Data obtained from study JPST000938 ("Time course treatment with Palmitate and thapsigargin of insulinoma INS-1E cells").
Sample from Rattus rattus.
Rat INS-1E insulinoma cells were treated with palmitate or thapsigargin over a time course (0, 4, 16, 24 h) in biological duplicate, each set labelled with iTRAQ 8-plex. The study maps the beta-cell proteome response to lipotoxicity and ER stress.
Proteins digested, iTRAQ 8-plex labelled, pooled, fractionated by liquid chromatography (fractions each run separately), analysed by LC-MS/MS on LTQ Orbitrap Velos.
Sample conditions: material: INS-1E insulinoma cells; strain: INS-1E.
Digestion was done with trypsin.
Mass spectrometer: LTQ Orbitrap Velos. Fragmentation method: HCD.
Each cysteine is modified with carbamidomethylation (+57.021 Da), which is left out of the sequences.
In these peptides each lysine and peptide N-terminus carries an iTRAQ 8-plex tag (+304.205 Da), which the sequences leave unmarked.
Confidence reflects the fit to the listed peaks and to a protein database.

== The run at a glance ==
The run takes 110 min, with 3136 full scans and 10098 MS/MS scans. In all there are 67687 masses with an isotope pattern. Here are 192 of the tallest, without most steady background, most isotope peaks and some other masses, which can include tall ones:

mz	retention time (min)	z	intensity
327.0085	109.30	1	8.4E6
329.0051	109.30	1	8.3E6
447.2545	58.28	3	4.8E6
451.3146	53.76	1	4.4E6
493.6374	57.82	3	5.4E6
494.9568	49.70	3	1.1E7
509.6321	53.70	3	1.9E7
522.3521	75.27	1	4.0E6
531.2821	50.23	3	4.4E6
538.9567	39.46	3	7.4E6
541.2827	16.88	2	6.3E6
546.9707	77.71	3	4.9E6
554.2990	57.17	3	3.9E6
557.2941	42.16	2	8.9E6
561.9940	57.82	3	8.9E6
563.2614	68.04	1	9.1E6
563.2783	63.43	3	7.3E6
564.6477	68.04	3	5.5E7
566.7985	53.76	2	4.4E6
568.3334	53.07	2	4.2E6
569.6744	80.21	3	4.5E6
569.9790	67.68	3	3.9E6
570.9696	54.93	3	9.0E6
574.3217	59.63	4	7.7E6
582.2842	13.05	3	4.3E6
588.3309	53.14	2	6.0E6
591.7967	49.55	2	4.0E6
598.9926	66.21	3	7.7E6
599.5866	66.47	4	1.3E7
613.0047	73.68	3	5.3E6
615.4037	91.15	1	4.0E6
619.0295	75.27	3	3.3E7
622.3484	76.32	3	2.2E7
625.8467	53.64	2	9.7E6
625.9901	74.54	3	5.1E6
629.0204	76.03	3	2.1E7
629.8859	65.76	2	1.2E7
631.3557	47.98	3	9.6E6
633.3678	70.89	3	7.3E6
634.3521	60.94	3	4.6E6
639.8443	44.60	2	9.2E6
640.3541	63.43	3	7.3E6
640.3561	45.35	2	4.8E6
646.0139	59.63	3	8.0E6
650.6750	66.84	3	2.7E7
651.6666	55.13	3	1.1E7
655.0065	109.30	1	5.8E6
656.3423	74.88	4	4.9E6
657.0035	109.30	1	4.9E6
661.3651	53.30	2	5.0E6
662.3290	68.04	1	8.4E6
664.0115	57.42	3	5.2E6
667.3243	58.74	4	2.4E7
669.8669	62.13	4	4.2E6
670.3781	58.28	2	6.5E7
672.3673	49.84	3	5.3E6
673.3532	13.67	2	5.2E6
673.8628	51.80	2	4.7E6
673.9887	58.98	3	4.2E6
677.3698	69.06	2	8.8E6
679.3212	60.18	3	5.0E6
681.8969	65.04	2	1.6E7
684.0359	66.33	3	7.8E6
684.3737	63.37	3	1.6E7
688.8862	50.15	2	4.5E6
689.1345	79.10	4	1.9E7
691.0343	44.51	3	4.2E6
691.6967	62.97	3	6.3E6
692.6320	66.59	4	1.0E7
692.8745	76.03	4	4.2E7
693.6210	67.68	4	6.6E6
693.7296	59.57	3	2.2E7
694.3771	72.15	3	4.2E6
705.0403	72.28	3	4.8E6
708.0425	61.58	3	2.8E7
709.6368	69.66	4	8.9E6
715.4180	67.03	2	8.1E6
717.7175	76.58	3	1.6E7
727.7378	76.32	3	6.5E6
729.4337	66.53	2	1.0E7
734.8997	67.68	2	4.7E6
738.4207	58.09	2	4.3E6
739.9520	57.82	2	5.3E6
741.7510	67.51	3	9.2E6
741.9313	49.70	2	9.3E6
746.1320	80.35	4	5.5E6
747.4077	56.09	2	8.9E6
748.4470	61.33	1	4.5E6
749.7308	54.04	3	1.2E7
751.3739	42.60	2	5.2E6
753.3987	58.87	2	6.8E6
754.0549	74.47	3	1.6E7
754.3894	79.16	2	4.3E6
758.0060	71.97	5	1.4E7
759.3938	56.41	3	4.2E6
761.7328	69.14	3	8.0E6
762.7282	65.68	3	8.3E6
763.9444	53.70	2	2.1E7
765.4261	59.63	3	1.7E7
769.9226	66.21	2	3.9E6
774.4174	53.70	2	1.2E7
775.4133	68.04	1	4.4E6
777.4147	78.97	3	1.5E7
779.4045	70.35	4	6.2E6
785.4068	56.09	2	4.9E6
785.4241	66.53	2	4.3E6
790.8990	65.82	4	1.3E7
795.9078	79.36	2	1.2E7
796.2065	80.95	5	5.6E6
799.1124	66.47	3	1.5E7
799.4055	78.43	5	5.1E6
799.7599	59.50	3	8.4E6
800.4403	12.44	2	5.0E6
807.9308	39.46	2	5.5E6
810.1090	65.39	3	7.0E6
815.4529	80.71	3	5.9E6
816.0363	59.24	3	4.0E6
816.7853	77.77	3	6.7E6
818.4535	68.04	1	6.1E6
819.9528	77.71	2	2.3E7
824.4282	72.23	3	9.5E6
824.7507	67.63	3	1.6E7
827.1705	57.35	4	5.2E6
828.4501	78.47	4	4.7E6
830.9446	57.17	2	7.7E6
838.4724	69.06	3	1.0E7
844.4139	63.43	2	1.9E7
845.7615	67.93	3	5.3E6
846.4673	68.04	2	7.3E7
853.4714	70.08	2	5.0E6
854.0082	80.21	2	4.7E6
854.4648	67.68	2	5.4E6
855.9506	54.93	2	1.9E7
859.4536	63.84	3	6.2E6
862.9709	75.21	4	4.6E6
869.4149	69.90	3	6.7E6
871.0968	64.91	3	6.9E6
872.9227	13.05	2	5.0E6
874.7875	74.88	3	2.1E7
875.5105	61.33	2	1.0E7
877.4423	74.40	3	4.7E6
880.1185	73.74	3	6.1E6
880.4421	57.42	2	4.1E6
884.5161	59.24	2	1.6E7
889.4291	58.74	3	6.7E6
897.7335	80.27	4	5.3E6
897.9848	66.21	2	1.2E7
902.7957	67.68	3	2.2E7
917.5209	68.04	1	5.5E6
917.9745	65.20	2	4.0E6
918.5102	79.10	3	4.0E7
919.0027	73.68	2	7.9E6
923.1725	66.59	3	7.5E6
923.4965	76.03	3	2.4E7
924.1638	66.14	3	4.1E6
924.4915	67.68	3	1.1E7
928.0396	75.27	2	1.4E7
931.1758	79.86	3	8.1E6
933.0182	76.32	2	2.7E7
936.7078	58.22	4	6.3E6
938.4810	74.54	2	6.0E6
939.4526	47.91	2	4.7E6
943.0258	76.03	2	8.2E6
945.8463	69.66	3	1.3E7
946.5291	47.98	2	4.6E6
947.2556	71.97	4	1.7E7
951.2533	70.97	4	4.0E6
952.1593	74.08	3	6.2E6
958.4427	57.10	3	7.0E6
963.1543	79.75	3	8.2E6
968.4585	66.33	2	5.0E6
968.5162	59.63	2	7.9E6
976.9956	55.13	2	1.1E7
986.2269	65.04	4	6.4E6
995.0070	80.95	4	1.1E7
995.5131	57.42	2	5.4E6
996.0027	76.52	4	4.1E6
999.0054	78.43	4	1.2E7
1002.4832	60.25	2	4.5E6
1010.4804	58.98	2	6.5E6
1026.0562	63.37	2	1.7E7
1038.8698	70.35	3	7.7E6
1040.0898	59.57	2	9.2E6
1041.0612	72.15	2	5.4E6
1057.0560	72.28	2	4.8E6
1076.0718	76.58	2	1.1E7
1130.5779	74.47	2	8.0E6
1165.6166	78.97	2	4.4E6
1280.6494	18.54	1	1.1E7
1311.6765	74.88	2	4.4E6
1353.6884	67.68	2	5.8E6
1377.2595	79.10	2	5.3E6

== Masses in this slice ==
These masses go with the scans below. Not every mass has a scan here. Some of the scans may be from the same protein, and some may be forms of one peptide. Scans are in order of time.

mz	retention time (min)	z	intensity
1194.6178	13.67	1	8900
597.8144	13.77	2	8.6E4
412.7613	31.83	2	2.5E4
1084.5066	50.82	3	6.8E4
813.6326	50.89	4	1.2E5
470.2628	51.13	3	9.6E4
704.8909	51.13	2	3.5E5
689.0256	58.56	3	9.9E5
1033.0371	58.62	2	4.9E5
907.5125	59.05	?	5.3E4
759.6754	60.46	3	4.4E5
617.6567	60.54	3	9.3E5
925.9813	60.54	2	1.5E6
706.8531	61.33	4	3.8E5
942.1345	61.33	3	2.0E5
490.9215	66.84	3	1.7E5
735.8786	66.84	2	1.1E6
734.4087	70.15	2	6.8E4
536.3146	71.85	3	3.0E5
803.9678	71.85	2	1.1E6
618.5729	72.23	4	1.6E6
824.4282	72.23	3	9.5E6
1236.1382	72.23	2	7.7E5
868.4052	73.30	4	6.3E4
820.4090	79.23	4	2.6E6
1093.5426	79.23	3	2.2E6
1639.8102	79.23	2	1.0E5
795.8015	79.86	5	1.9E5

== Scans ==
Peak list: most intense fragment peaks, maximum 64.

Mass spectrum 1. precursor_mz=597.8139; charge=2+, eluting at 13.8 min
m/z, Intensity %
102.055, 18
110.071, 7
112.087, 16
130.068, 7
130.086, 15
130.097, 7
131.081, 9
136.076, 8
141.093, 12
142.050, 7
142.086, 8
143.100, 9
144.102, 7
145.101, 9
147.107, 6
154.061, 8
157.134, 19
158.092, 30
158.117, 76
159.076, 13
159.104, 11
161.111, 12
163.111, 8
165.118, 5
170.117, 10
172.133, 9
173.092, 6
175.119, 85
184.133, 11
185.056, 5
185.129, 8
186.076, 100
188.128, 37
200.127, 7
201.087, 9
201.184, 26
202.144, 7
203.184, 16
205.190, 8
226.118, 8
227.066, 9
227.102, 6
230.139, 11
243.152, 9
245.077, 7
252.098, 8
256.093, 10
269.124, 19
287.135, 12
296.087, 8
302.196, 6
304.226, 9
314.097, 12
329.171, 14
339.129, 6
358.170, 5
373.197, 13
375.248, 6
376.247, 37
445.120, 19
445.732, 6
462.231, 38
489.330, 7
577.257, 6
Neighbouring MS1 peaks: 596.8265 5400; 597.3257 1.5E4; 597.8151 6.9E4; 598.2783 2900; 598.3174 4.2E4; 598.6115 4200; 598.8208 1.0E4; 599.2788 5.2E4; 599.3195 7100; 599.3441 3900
Ion assignments:
m/z 102.055: immonium E
m/z 112.087: immonium R-NH3
m/z 158.092: y1-NH3
m/z 175.119: y1
m/z 287.135: y2-NH3
m/z 358.170: y3-NH3
m/z 376.247: b1
m/z 462.231: y4
m/z 489.330: b2
m/z 577.257: y5
Match: AIEDSAER
Probability correct: 99%

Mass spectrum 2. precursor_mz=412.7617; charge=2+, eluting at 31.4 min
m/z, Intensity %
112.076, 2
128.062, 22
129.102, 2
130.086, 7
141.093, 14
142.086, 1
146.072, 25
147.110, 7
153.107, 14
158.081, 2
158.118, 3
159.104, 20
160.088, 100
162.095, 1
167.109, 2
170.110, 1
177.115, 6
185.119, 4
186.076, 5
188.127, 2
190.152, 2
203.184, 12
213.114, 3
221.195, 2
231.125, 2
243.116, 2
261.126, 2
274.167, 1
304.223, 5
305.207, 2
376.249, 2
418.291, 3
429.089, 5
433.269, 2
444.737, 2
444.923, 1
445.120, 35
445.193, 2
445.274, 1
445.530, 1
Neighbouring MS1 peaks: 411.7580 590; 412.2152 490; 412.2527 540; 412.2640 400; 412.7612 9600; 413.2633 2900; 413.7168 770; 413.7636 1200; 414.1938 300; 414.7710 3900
Ion assignments: -
Match: unassigned

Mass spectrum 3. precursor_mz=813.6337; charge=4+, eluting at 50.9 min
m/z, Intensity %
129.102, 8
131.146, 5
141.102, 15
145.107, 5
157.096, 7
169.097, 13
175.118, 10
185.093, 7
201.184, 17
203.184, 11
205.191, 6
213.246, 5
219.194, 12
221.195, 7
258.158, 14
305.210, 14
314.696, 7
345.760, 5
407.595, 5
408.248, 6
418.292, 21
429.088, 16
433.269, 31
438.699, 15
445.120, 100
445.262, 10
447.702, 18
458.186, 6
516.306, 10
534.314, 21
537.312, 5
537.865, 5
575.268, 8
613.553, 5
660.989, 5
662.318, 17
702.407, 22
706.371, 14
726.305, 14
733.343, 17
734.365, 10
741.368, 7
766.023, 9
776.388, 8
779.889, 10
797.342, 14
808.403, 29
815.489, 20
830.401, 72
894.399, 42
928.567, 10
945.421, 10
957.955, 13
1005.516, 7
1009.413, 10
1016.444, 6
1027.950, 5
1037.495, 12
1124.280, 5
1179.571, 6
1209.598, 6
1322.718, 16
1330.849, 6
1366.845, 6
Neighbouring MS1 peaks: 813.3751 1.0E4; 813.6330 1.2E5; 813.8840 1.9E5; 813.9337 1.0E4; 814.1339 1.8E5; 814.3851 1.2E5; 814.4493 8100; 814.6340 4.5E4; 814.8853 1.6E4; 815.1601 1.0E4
Ion assignments:
m/z 175.118: y1
m/z 258.158: y2-H2O
m/z 305.210: whole tag
m/z 433.269: b1
m/z 438.699: y8-H2O^2
m/z 447.702: y8^2
m/z 458.186: int. PSDTG
m/z 516.306: b2-H2O
m/z 534.314: b2
m/z 575.268: y5-CH4SO
m/z 702.407: b4
m/z 706.371: b11^2
m/z 726.305: y6
m/z 733.343: y7-CH4SO
m/z 779.889: b12^2
m/z 797.342: y7
m/z 808.403: b13^2
m/z 815.489: b5
m/z 830.401: y8-CH4SO
m/z 894.399: y8
m/z 928.567: b6
m/z 945.421: y9-CH4SO
m/z 957.955: b16^2
m/z 1009.413: y9
Match: QTPALLSSHGDM[Oxidation]GPSDTGVADPASSEM[Oxidation]TR
Probability correct: 99%

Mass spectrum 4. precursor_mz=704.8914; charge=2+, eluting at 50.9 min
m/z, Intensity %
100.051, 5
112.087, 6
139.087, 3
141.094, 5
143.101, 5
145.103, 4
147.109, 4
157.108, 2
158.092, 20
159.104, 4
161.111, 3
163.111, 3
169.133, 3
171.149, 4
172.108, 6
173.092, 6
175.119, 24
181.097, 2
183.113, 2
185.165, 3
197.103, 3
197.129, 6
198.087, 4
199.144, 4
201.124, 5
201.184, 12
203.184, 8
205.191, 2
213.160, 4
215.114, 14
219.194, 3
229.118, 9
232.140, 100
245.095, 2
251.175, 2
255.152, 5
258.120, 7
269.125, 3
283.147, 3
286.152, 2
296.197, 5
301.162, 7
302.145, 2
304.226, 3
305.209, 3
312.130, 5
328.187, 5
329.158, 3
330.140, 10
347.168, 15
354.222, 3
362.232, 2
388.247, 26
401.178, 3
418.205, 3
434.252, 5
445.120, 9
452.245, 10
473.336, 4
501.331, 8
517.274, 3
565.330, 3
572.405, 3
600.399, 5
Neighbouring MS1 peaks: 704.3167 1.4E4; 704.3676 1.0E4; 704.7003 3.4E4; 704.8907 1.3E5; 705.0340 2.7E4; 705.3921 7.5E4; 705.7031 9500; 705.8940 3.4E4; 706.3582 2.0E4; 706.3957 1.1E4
Ion assignments:
m/z 112.087: immonium R-NH3
m/z 157.108: y1-H2O
m/z 158.092: y1-NH3
m/z 171.149: int. VV-CO
m/z 175.119: y1
m/z 185.165: int. LV-CO
m/z 199.144: int. VV
m/z 201.124: int. VE-CO
m/z 213.160: int. LV
m/z 215.114: y2-NH3
m/z 229.118: int. VE
m/z 232.140: y2
m/z 305.209: whole tag
m/z 328.187: int. VVE
m/z 329.158: y3-H2O
m/z 330.140: y3-NH3
m/z 347.168: y3
m/z 401.178: y4-NH3
m/z 418.205: y4
m/z 452.245: b1
m/z 501.331: b2-CH4SO
m/z 517.274: y5
m/z 565.330: b2
m/z 600.399: b3-CH4SO
Match: M[Oxidation]LVVEVAN[Deamidated]GR
Probability correct: 99%

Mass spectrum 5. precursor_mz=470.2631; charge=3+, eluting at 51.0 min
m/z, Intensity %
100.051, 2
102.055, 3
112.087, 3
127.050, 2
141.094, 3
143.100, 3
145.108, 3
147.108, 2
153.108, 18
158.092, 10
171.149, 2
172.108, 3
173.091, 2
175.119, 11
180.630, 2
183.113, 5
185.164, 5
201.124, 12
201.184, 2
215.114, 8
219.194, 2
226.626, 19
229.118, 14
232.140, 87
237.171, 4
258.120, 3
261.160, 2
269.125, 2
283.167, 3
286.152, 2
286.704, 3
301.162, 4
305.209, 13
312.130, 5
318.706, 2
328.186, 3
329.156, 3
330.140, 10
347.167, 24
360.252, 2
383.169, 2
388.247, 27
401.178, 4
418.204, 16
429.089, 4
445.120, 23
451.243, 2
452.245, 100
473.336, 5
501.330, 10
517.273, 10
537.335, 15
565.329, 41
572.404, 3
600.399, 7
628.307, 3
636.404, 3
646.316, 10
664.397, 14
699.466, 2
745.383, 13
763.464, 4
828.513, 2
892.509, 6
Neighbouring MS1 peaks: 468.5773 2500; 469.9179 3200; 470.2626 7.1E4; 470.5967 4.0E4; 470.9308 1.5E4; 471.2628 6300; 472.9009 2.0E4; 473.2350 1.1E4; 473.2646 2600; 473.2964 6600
Same neutral mass as scan 4, at another charge and at about the same time. Shared peaks include that scan's b1, b2, y1, y2, y3, y4 and y5.
Ion assignments:
m/z 102.055: immonium E
m/z 112.087: immonium R-NH3
m/z 158.092: y1-NH3
m/z 175.119: y1
m/z 201.124: int. VE-CO
m/z 215.114: y2-NH3
m/z 229.118: int. VE
m/z 232.140: y2
m/z 305.209: whole tag
m/z 328.186: int. VVE
m/z 329.156: y3-H2O
m/z 330.140: y3-NH3
m/z 347.167: y3
m/z 401.178: y4-NH3
m/z 418.204: y4
m/z 452.245: b1
m/z 501.330: b2-CH4SO
m/z 517.273: y5
m/z 537.335: a2
m/z 565.329: b2
m/z 600.399: b3-CH4SO
m/z 628.307: y6-H2O
m/z 636.404: a3
m/z 646.316: y6
m/z 664.397: b3
m/z 699.466: b4-CH4SO
m/z 745.383: y7
m/z 763.464: b4
m/z 828.513: b5-CH4SO
m/z 892.509: b5
Match: M[Oxidation]LVVEVAN[Deamidated]GR
Probability correct: 99%

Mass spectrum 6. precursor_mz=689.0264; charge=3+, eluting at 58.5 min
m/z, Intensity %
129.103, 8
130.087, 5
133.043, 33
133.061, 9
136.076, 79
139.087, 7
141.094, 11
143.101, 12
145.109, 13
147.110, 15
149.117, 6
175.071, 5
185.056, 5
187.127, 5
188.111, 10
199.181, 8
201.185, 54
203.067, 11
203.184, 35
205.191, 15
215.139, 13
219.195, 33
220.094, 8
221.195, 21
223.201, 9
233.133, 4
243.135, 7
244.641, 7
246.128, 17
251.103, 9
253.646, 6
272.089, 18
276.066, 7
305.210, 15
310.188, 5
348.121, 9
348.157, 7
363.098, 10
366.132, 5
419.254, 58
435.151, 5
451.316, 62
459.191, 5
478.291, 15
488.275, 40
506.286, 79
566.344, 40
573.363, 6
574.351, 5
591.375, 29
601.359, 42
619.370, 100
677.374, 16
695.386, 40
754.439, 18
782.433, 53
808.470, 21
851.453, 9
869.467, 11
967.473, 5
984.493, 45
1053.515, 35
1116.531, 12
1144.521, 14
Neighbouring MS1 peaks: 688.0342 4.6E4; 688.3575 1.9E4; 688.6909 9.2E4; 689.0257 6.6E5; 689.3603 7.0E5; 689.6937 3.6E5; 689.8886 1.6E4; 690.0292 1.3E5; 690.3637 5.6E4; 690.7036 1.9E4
Ion assignments:
m/z 133.043: immonium C(cam)
m/z 136.076: immonium Y
m/z 175.071: int. SD-CO
m/z 185.056: int. SD-H2O
m/z 203.067: int. SD
m/z 215.139: int. IE-CO
m/z 243.135: int. IE
m/z 251.103: int. YS
m/z 276.066: int. DC
m/z 305.210: whole tag
m/z 348.121: int. YSD-H2O
m/z 363.098: int. SDC
m/z 366.132: int. YSD
m/z 419.254: b1
m/z 451.316: y1
m/z 478.291: a2
m/z 488.275: b2-H2O
m/z 506.286: b2
m/z 566.344: y2
m/z 591.375: a3
m/z 601.359: b3-H2O
m/z 619.370: b3
m/z 677.374: y3-H2O
m/z 695.386: y3
m/z 754.439: a4
m/z 782.433: b4
m/z 808.470: y4
m/z 851.453: b5-H2O
m/z 869.467: b5
m/z 967.473: b6-NH3
m/z 984.493: b6
m/z 1116.531: a7
m/z 1144.521: b7
Match: NSLYSDCIIEDK
Probability correct: 99%

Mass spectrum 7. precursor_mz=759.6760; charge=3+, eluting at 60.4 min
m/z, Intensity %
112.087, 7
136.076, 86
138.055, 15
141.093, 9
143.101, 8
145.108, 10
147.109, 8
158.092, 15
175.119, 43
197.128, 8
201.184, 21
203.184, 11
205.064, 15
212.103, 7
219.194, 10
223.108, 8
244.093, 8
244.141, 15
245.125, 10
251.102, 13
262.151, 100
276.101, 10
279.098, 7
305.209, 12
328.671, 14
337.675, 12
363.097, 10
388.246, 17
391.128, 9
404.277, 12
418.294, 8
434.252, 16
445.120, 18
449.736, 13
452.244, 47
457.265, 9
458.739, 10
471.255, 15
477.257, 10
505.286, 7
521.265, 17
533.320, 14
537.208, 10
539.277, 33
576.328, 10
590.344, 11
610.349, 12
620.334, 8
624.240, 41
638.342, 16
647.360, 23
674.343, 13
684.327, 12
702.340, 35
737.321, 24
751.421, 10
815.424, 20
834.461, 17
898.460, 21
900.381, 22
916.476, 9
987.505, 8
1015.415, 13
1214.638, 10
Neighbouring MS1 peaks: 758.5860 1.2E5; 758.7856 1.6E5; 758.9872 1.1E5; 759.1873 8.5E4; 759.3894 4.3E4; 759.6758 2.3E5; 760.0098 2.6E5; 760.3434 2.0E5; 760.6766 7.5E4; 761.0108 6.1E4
Ion assignments:
m/z 112.087: immonium R-NH3
m/z 136.076: immonium Y
m/z 158.092: y1-NH3
m/z 175.119: y1
m/z 205.064: int. M[Oxidation]G
m/z 223.108: int. SY-CO
m/z 244.093: int. GAD
m/z 244.141: y2-H2O
m/z 245.125: y2-NH3
m/z 251.102: int. SY
m/z 262.151: y2
m/z 276.101: int. AM[Oxidation]G
m/z 279.098: int. DY
m/z 305.209: whole tag
m/z 363.097: int. SCD
m/z 391.128: int. M[Oxidation]GAD
m/z 452.244: b1
m/z 521.265: b2-H2O
m/z 537.208: y4
m/z 539.277: b2
m/z 624.240: y5
m/z 638.342: b3-CH4SO
m/z 674.343: a3
m/z 684.327: b3-H2O
m/z 702.340: b3
m/z 737.321: y6
m/z 751.421: b4-CH4SO
m/z 815.424: b4
m/z 898.460: b5-H2O
m/z 900.381: y7
m/z 916.476: b5
m/z 987.505: b6
m/z 1015.415: y8
Match: M[Oxidation]SYLTAM[Oxidation]GADYLSCDSR
Probability correct: 99%

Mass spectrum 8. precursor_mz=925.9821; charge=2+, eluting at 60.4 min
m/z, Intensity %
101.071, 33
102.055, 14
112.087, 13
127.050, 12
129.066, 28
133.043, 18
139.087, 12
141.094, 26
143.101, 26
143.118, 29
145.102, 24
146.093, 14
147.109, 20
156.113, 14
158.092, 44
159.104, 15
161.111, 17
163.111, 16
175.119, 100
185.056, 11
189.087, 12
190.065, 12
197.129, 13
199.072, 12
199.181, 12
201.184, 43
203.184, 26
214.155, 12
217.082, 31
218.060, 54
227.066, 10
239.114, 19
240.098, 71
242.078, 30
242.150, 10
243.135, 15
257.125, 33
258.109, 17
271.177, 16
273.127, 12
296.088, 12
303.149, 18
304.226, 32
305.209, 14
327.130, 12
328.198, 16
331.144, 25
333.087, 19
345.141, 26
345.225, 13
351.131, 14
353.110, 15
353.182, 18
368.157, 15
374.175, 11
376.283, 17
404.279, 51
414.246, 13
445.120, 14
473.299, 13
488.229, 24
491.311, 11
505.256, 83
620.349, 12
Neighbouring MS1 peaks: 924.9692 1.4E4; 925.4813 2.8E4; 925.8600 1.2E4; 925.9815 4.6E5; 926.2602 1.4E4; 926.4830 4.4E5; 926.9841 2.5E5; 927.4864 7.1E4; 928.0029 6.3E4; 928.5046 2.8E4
Ion assignments:
m/z 101.071: immonium Q
m/z 102.055: immonium E
m/z 112.087: immonium R-NH3
m/z 133.043: immonium C(cam)
m/z 158.092: y1-NH3
m/z 175.119: y1
m/z 271.177: y2-NH3
m/z 305.209: whole tag
m/z 327.130: int. SEQ-H2O
m/z 328.198: y3-NH3
m/z 331.144: int. CGI
m/z 333.087: int. DCG
m/z 345.141: int. SEQ
m/z 345.225: y3
m/z 376.283: a1
m/z 404.279: b1
m/z 473.299: b2-H2O
m/z 488.229: y4-NH3
m/z 491.311: b2
m/z 505.256: y4
m/z 620.349: b3
Match: VSEQQLLEDCGIR
Probability correct: 99%

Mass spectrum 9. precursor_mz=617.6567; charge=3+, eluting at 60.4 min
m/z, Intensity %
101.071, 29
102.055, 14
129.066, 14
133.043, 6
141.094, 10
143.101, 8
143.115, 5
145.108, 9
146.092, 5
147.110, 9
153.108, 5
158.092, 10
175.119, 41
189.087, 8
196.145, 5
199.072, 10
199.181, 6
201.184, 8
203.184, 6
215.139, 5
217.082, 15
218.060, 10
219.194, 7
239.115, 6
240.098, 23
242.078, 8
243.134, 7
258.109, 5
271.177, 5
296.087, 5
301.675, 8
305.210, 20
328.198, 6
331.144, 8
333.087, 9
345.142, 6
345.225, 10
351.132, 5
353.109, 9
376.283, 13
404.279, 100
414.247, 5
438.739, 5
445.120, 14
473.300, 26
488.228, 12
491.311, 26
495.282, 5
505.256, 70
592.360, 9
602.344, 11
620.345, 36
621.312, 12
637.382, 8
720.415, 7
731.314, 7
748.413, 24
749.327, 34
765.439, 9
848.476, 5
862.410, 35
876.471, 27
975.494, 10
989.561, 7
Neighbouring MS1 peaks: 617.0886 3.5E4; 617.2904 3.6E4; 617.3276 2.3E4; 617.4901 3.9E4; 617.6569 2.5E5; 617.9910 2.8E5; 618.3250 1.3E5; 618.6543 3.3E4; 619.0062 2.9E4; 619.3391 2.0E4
The same neutral mass as scan 8, in a different charge state and at about the same time. Shared peaks include scan 8's b1, b2, y1, y3 and y4.
Ion assignments:
m/z 101.071: immonium Q
m/z 102.055: immonium E
m/z 133.043: immonium C(cam)
m/z 158.092: y1-NH3
m/z 175.119: y1
m/z 189.087: int. SE-CO
m/z 199.072: int. SE-H2O
m/z 215.139: int. LE-CO
m/z 217.082: int. SE
m/z 218.060: int. CG
m/z 240.098: int. EQ-H2O
m/z 243.134: int. LE
m/z 258.109: int. EQ
m/z 271.177: y2-NH3
m/z 305.210: whole tag
m/z 328.198: y3-NH3
m/z 331.144: int. CGI
m/z 333.087: int. DCG
m/z 345.142: int. SEQ
m/z 345.225: y3
m/z 376.283: a1
m/z 404.279: b1
m/z 473.300: b2-H2O
m/z 488.228: y4-NH3
m/z 491.311: b2
m/z 505.256: y4
m/z 592.360: a3
m/z 602.344: b3-H2O
m/z 720.415: a4
m/z 731.314: y6-H2O
m/z 748.413: b4
m/z 749.327: y6
m/z 848.476: a5
m/z 862.410: y7
m/z 876.471: b5
m/z 975.494: y8
m/z 989.561: b6
Match: VSEQQLLEDCGIR
Probability correct: 99%

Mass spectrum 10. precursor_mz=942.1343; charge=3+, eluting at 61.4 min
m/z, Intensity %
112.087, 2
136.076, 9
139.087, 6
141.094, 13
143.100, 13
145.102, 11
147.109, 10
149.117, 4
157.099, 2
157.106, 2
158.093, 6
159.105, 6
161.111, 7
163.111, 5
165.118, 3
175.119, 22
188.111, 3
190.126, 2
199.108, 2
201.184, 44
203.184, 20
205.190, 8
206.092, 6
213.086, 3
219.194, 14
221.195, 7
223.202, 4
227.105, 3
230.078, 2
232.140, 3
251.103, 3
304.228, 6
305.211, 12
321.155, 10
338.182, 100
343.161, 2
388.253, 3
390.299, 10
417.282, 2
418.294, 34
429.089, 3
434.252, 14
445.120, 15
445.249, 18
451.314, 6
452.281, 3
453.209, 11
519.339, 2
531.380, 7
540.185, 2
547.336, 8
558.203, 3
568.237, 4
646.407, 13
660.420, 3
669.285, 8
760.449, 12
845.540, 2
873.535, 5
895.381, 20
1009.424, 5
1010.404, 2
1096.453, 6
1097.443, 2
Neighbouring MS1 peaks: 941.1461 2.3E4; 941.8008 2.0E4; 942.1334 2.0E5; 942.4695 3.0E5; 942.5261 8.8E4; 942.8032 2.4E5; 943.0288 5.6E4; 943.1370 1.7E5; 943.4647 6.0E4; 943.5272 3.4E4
Ion assignments:
m/z 112.087: immonium R-NH3
m/z 136.076: immonium Y
m/z 157.106: y1-H2O
m/z 158.093: y1-NH3
m/z 175.119: y1
m/z 227.105: y3^2
m/z 230.078: int. DN
m/z 305.211: whole tag
m/z 321.155: y2-NH3
m/z 338.182: y2
m/z 343.161: int. LDN
m/z 390.299: a1
m/z 418.294: b1
m/z 453.209: y3
m/z 531.380: b2
m/z 558.203: int. PETDD
m/z 568.237: y4
m/z 646.407: b3
m/z 669.285: y5
m/z 760.449: b4
m/z 845.540: a5
m/z 873.535: b5
m/z 895.381: y7
m/z 1009.424: y8
m/z 1096.453: y9
m/z 1097.443: y9+i
Match: ILDNLM[Oxidation]EM[Oxidation]KSNPETDDYR
Probability correct: 99%

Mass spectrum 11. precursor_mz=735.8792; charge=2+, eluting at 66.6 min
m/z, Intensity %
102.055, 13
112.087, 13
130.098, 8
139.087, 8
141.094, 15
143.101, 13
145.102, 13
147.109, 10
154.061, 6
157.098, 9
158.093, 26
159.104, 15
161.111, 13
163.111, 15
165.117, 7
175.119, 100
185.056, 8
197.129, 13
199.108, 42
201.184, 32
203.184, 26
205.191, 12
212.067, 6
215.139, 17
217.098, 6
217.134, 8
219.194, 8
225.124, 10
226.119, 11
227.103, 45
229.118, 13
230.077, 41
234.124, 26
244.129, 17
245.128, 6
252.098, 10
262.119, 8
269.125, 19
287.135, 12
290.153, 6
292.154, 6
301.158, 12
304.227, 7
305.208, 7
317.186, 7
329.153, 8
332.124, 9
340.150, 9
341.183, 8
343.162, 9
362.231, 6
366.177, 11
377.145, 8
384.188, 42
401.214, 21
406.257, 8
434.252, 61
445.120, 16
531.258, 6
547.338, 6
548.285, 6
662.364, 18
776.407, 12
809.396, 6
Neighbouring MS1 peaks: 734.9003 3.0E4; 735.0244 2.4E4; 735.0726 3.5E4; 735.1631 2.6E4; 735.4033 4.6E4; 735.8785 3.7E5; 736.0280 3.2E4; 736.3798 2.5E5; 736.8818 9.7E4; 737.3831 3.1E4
Ion assignments:
m/z 102.055: immonium E
m/z 112.087: immonium R-NH3
m/z 158.093: y1-NH3
m/z 175.119: y1
m/z 287.135: y2-NH3
m/z 305.208: whole tag
m/z 343.162: int. IDN
m/z 377.145: int. DNF
m/z 384.188: y3-NH3
m/z 401.214: y3
m/z 406.257: a1
m/z 434.252: b1
m/z 531.258: y4-NH3
m/z 547.338: b2
m/z 548.285: y4
m/z 662.364: b3
m/z 776.407: b4
m/z 809.396: y6
Match: EIDNFFPER
Probability correct: 99%

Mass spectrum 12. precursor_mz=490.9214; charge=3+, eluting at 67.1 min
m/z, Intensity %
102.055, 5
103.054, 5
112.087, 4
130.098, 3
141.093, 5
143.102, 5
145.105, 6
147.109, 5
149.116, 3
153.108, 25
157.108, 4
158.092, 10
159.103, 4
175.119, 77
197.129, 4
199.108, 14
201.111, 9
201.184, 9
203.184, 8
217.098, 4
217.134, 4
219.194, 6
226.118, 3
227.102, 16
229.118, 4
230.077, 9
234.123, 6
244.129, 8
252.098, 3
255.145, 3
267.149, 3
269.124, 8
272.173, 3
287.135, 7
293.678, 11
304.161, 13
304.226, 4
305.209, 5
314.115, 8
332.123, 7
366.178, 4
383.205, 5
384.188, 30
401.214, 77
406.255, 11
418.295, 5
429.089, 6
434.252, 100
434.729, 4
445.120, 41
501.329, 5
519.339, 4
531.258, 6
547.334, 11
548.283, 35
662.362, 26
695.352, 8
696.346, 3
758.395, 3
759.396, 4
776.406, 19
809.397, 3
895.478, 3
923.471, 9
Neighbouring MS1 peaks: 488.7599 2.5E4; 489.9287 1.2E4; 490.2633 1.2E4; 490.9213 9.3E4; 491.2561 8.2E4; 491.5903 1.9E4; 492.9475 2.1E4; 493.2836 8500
The same neutral mass as scan 11, at another charge and at about the same time. Shared peaks include that scan's b1, b2, b3, b4, y1, y3, y4 and y6.
Ion assignments:
m/z 102.055: immonium E
m/z 112.087: immonium R-NH3
m/z 157.108: y1-H2O
m/z 158.092: y1-NH3
m/z 175.119: y1
m/z 199.108: int. PE-CO
m/z 201.111: y3^2
m/z 227.102: int. PE
m/z 229.118: int. ID
m/z 230.077: int. DN
m/z 287.135: y2-NH3
m/z 304.161: y2
m/z 305.209: whole tag
m/z 383.205: y3-H2O
m/z 384.188: y3-NH3
m/z 401.214: y3
m/z 406.255: a1
m/z 434.252: b1
m/z 519.339: a2
m/z 531.258: y4-NH3
m/z 547.334: b2
m/z 548.283: y4
m/z 662.362: b3
m/z 695.352: y5
m/z 696.346: y5+i
m/z 758.395: b4-H2O
m/z 776.406: b4
m/z 809.397: y6
m/z 895.478: a5
m/z 923.471: b5
Match: EIDNFFPER
Probability correct: 99%

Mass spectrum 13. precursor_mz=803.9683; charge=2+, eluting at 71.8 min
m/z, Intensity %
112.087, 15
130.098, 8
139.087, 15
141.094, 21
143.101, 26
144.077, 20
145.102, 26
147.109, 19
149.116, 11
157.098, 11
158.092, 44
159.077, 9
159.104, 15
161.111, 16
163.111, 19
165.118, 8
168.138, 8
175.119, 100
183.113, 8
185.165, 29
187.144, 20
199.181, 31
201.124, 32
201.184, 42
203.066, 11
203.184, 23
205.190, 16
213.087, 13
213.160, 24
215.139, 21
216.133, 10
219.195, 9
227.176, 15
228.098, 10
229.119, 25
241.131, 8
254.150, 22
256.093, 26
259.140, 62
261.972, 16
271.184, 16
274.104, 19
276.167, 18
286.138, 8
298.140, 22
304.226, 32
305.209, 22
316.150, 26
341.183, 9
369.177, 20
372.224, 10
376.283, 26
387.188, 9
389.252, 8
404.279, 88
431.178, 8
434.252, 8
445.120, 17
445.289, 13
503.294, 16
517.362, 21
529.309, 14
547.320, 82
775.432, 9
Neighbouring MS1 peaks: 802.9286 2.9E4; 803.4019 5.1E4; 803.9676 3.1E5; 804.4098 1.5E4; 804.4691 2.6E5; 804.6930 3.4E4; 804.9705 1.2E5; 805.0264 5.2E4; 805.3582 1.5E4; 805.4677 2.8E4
Ion assignments:
m/z 112.087: immonium R-NH3
m/z 158.092: y1-NH3
m/z 175.119: y1
m/z 256.093: int. DGT-H2O
m/z 259.140: y2-NH3
m/z 274.104: int. DGT
m/z 276.167: y2
m/z 286.138: int. IDG
m/z 298.140: int. ISD-H2O
m/z 305.209: whole tag
m/z 316.150: int. ISD
m/z 372.224: y3-NH3
m/z 376.283: a1
m/z 387.188: int. IDGT
m/z 389.252: y3
m/z 404.279: b1
m/z 431.178: int. SDID
m/z 517.362: b2
m/z 529.309: y5-H2O
m/z 547.320: y5
m/z 775.432: y7
Match: VIISDIDGTITR
Probability correct: 99%

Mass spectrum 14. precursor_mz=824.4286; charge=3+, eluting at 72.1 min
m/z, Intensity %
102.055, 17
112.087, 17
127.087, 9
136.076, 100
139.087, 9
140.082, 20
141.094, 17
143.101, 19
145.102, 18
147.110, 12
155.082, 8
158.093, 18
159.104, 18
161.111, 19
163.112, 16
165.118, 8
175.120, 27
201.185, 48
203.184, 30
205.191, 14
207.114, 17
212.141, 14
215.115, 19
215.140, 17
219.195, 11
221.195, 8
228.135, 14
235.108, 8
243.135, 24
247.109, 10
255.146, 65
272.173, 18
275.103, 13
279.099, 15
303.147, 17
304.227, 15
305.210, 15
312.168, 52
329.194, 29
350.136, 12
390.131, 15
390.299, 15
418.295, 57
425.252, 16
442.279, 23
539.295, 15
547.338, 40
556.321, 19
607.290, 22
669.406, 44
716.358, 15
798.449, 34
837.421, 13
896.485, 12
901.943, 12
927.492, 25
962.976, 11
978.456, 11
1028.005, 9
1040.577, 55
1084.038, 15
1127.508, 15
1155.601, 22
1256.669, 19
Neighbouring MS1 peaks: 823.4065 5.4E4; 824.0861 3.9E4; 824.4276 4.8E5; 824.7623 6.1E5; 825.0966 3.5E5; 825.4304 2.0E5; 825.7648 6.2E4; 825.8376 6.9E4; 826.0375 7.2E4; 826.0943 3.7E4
Ion assignments:
m/z 102.055: immonium E
m/z 112.087: immonium R-NH3
m/z 127.087: int. GP-CO
m/z 136.076: immonium Y
m/z 155.082: int. GP
m/z 158.093: y1-NH3
m/z 175.120: y1
m/z 207.114: int. AY-CO
m/z 215.140: int. LE-CO
m/z 228.135: int. LN
m/z 235.108: int. AY
m/z 243.135: int. LE
m/z 255.146: y2-NH3
m/z 272.173: y2
m/z 279.099: int. YD
m/z 305.210: whole tag
m/z 312.168: y3-NH3
m/z 329.194: y3
m/z 350.136: int. YDA
m/z 390.299: a1
m/z 418.295: b1
m/z 425.252: y4-NH3
m/z 442.279: y4
m/z 539.295: y5-NH3
m/z 547.338: b2
m/z 556.321: y5
m/z 669.406: y6
m/z 716.358: b9^2
m/z 798.449: y7
m/z 837.421: b11^2
m/z 901.943: b12^2
m/z 927.492: y8
m/z 962.976: y16^2
m/z 1040.577: y9
m/z 1155.601: y10
Match: IEYDAYRTDLEELNLGPR
Probability correct: 99%

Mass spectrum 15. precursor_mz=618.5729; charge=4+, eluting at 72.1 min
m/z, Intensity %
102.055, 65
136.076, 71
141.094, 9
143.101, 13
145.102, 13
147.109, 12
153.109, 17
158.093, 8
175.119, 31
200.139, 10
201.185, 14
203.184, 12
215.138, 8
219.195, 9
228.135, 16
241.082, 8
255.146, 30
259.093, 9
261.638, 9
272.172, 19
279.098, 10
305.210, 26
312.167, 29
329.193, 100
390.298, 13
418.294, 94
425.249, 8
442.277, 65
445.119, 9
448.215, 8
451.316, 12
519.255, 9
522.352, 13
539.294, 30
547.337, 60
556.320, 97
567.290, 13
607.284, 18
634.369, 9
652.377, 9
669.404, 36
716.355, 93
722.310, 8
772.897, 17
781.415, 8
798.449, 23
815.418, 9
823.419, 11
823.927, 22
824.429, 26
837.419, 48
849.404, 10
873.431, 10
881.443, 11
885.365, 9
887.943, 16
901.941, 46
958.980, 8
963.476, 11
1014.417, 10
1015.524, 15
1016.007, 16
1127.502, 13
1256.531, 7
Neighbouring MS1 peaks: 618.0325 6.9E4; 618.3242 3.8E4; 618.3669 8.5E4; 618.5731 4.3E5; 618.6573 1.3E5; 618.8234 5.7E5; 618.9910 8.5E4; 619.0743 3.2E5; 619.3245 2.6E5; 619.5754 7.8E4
Same neutral mass as scan 14, in a different charge state and at about the same time. The peaks in common include that scan's b12^2, y1, y2, y3, y4, y5, y6 and y7.
Ion assignments:
m/z 102.055: immonium E
m/z 136.076: immonium Y
m/z 158.093: y1-NH3
m/z 175.119: y1
m/z 200.139: int. LN-CO
m/z 228.135: int. LN
m/z 241.082: int. EE-H2O
m/z 255.146: y2-NH3
m/z 259.093: int. EE
m/z 272.172: y2
m/z 279.098: int. YD
m/z 305.210: whole tag
m/z 312.167: y3-NH3
m/z 329.193: y3
m/z 390.298: a1
m/z 418.294: b1
m/z 425.249: y4-NH3
m/z 442.277: y4
m/z 539.294: y5-NH3
m/z 547.337: b2
m/z 556.320: y5
m/z 652.377: y6-NH3
m/z 669.404: y6
m/z 716.355: b9^2
m/z 772.897: b10^2
m/z 781.415: y7-NH3
m/z 798.449: y7
m/z 815.418: y14-NH3^2
m/z 823.927: y14^2
m/z 824.429: parent^3
m/z 837.419: b11^2
m/z 881.443: y15^2
m/z 901.941: b12^2
Match: IEYDAYRTDLEELNLGPR
Probability correct: 99%

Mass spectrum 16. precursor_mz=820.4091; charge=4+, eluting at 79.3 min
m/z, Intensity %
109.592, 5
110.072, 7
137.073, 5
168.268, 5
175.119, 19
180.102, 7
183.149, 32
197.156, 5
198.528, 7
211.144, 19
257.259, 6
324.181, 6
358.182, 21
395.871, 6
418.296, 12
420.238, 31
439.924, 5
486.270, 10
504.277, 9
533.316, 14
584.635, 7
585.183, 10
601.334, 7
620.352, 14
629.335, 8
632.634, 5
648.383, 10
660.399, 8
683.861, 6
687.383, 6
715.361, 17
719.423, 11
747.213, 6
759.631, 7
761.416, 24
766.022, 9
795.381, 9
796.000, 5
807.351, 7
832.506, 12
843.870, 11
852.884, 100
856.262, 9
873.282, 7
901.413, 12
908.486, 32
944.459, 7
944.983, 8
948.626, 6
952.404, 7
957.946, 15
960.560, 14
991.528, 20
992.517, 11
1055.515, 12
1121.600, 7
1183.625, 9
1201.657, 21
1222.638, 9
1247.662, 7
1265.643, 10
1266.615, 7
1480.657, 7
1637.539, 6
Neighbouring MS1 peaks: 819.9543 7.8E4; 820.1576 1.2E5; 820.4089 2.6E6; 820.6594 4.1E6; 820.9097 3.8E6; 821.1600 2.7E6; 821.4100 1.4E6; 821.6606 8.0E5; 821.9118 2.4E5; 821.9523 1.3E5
Ion assignments:
m/z 110.072: immonium H
m/z 175.119: y1
m/z 183.149: int. PL-CO
m/z 211.144: int. PL
m/z 358.182: int. PLM[Oxidation]
m/z 420.238: b1
m/z 486.270: y4-H2O
m/z 504.277: y4
m/z 533.316: b2
m/z 620.352: b3
m/z 629.335: b8^2
m/z 687.383: y6-NH3
m/z 715.361: b10^2
m/z 719.423: b4
m/z 761.416: y7
m/z 795.381: b11^2
m/z 832.506: b5
m/z 843.870: b12-H2O^2
m/z 852.884: b12^2
m/z 901.413: b13^2
m/z 908.486: y8
m/z 957.946: b14^2
m/z 960.560: b6
m/z 991.528: y9-CH4SO
m/z 992.517: y9-CH4SO+i
m/z 1055.515: y9
m/z 1201.657: y11-CH4SO
m/z 1247.662: y11-H2O
m/z 1265.643: y11
Match: DISVLQCHGDCDPLVPLM[Oxidation]FGSLTVER
Probability correct: 99%

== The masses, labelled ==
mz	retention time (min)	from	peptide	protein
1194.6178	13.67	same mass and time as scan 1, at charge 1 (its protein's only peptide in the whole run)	AIEDSAER	Ppl (rests on one peptide)
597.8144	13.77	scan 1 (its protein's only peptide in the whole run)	AIEDSAER	Ppl (rests on one peptide)
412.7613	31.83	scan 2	no label	-
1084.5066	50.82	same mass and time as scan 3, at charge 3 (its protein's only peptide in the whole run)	QTPALLSSHGDM[Oxidation]GPSDTGVADPASSEM[Oxidation]TR	Trerf1 (rests on one peptide)
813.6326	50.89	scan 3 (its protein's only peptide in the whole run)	QTPALLSSHGDM[Oxidation]GPSDTGVADPASSEM[Oxidation]TR	Trerf1 (rests on one peptide)
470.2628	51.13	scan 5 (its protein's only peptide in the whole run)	M[Oxidation]LVVEVAN[Deamidated]GR	Tsen34 (rests on one peptide)
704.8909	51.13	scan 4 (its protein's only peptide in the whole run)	M[Oxidation]LVVEVAN[Deamidated]GR	Tsen34 (rests on one peptide)
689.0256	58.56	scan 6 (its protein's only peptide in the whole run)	NSLYSDCIIEDK	Shank2 (rests on one peptide)
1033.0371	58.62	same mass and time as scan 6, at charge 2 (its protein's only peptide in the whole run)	NSLYSDCIIEDK	Shank2 (rests on one peptide)
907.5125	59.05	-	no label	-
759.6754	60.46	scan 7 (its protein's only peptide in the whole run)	M[Oxidation]SYLTAM[Oxidation]GADYLSCDSR	Tjp2 (rests on one peptide)
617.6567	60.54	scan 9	VSEQQLLEDCGIR	Sarm1
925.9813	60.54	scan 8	VSEQQLLEDCGIR	Sarm1
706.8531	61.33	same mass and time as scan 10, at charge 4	ILDNLM[Oxidation]EM[Oxidation]KSNPETDDYR	Scfd1
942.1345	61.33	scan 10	ILDNLM[Oxidation]EM[Oxidation]KSNPETDDYR	Scfd1
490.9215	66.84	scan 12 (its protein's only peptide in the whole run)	EIDNFFPER	Ssh3 (rests on one peptide)
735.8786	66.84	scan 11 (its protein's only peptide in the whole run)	EIDNFFPER	Ssh3 (rests on one peptide)
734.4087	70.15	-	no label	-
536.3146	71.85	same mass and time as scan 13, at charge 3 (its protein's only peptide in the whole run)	VIISDIDGTITR	Lpin1 (rests on one peptide)
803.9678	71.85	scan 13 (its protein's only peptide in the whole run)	VIISDIDGTITR	Lpin1 (rests on one peptide)
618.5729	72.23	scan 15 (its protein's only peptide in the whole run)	IEYDAYRTDLEELNLGPR	Arfip1 (rests on one peptide)
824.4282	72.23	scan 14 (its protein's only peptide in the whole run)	IEYDAYRTDLEELNLGPR	Arfip1 (rests on one peptide)
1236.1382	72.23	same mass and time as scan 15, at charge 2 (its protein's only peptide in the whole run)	IEYDAYRTDLEELNLGPR	Arfip1 (rests on one peptide)
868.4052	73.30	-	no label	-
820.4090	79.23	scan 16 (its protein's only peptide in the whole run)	DISVLQCHGDCDPLVPLM[Oxidation]FGSLTVER	Lypla1 (rests on one peptide)
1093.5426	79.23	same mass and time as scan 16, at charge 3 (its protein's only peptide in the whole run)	DISVLQCHGDCDPLVPLM[Oxidation]FGSLTVER	Lypla1 (rests on one peptide)
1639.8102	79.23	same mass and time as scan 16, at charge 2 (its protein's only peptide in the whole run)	DISVLQCHGDCDPLVPLM[Oxidation]FGSLTVER	Lypla1 (rests on one peptide)
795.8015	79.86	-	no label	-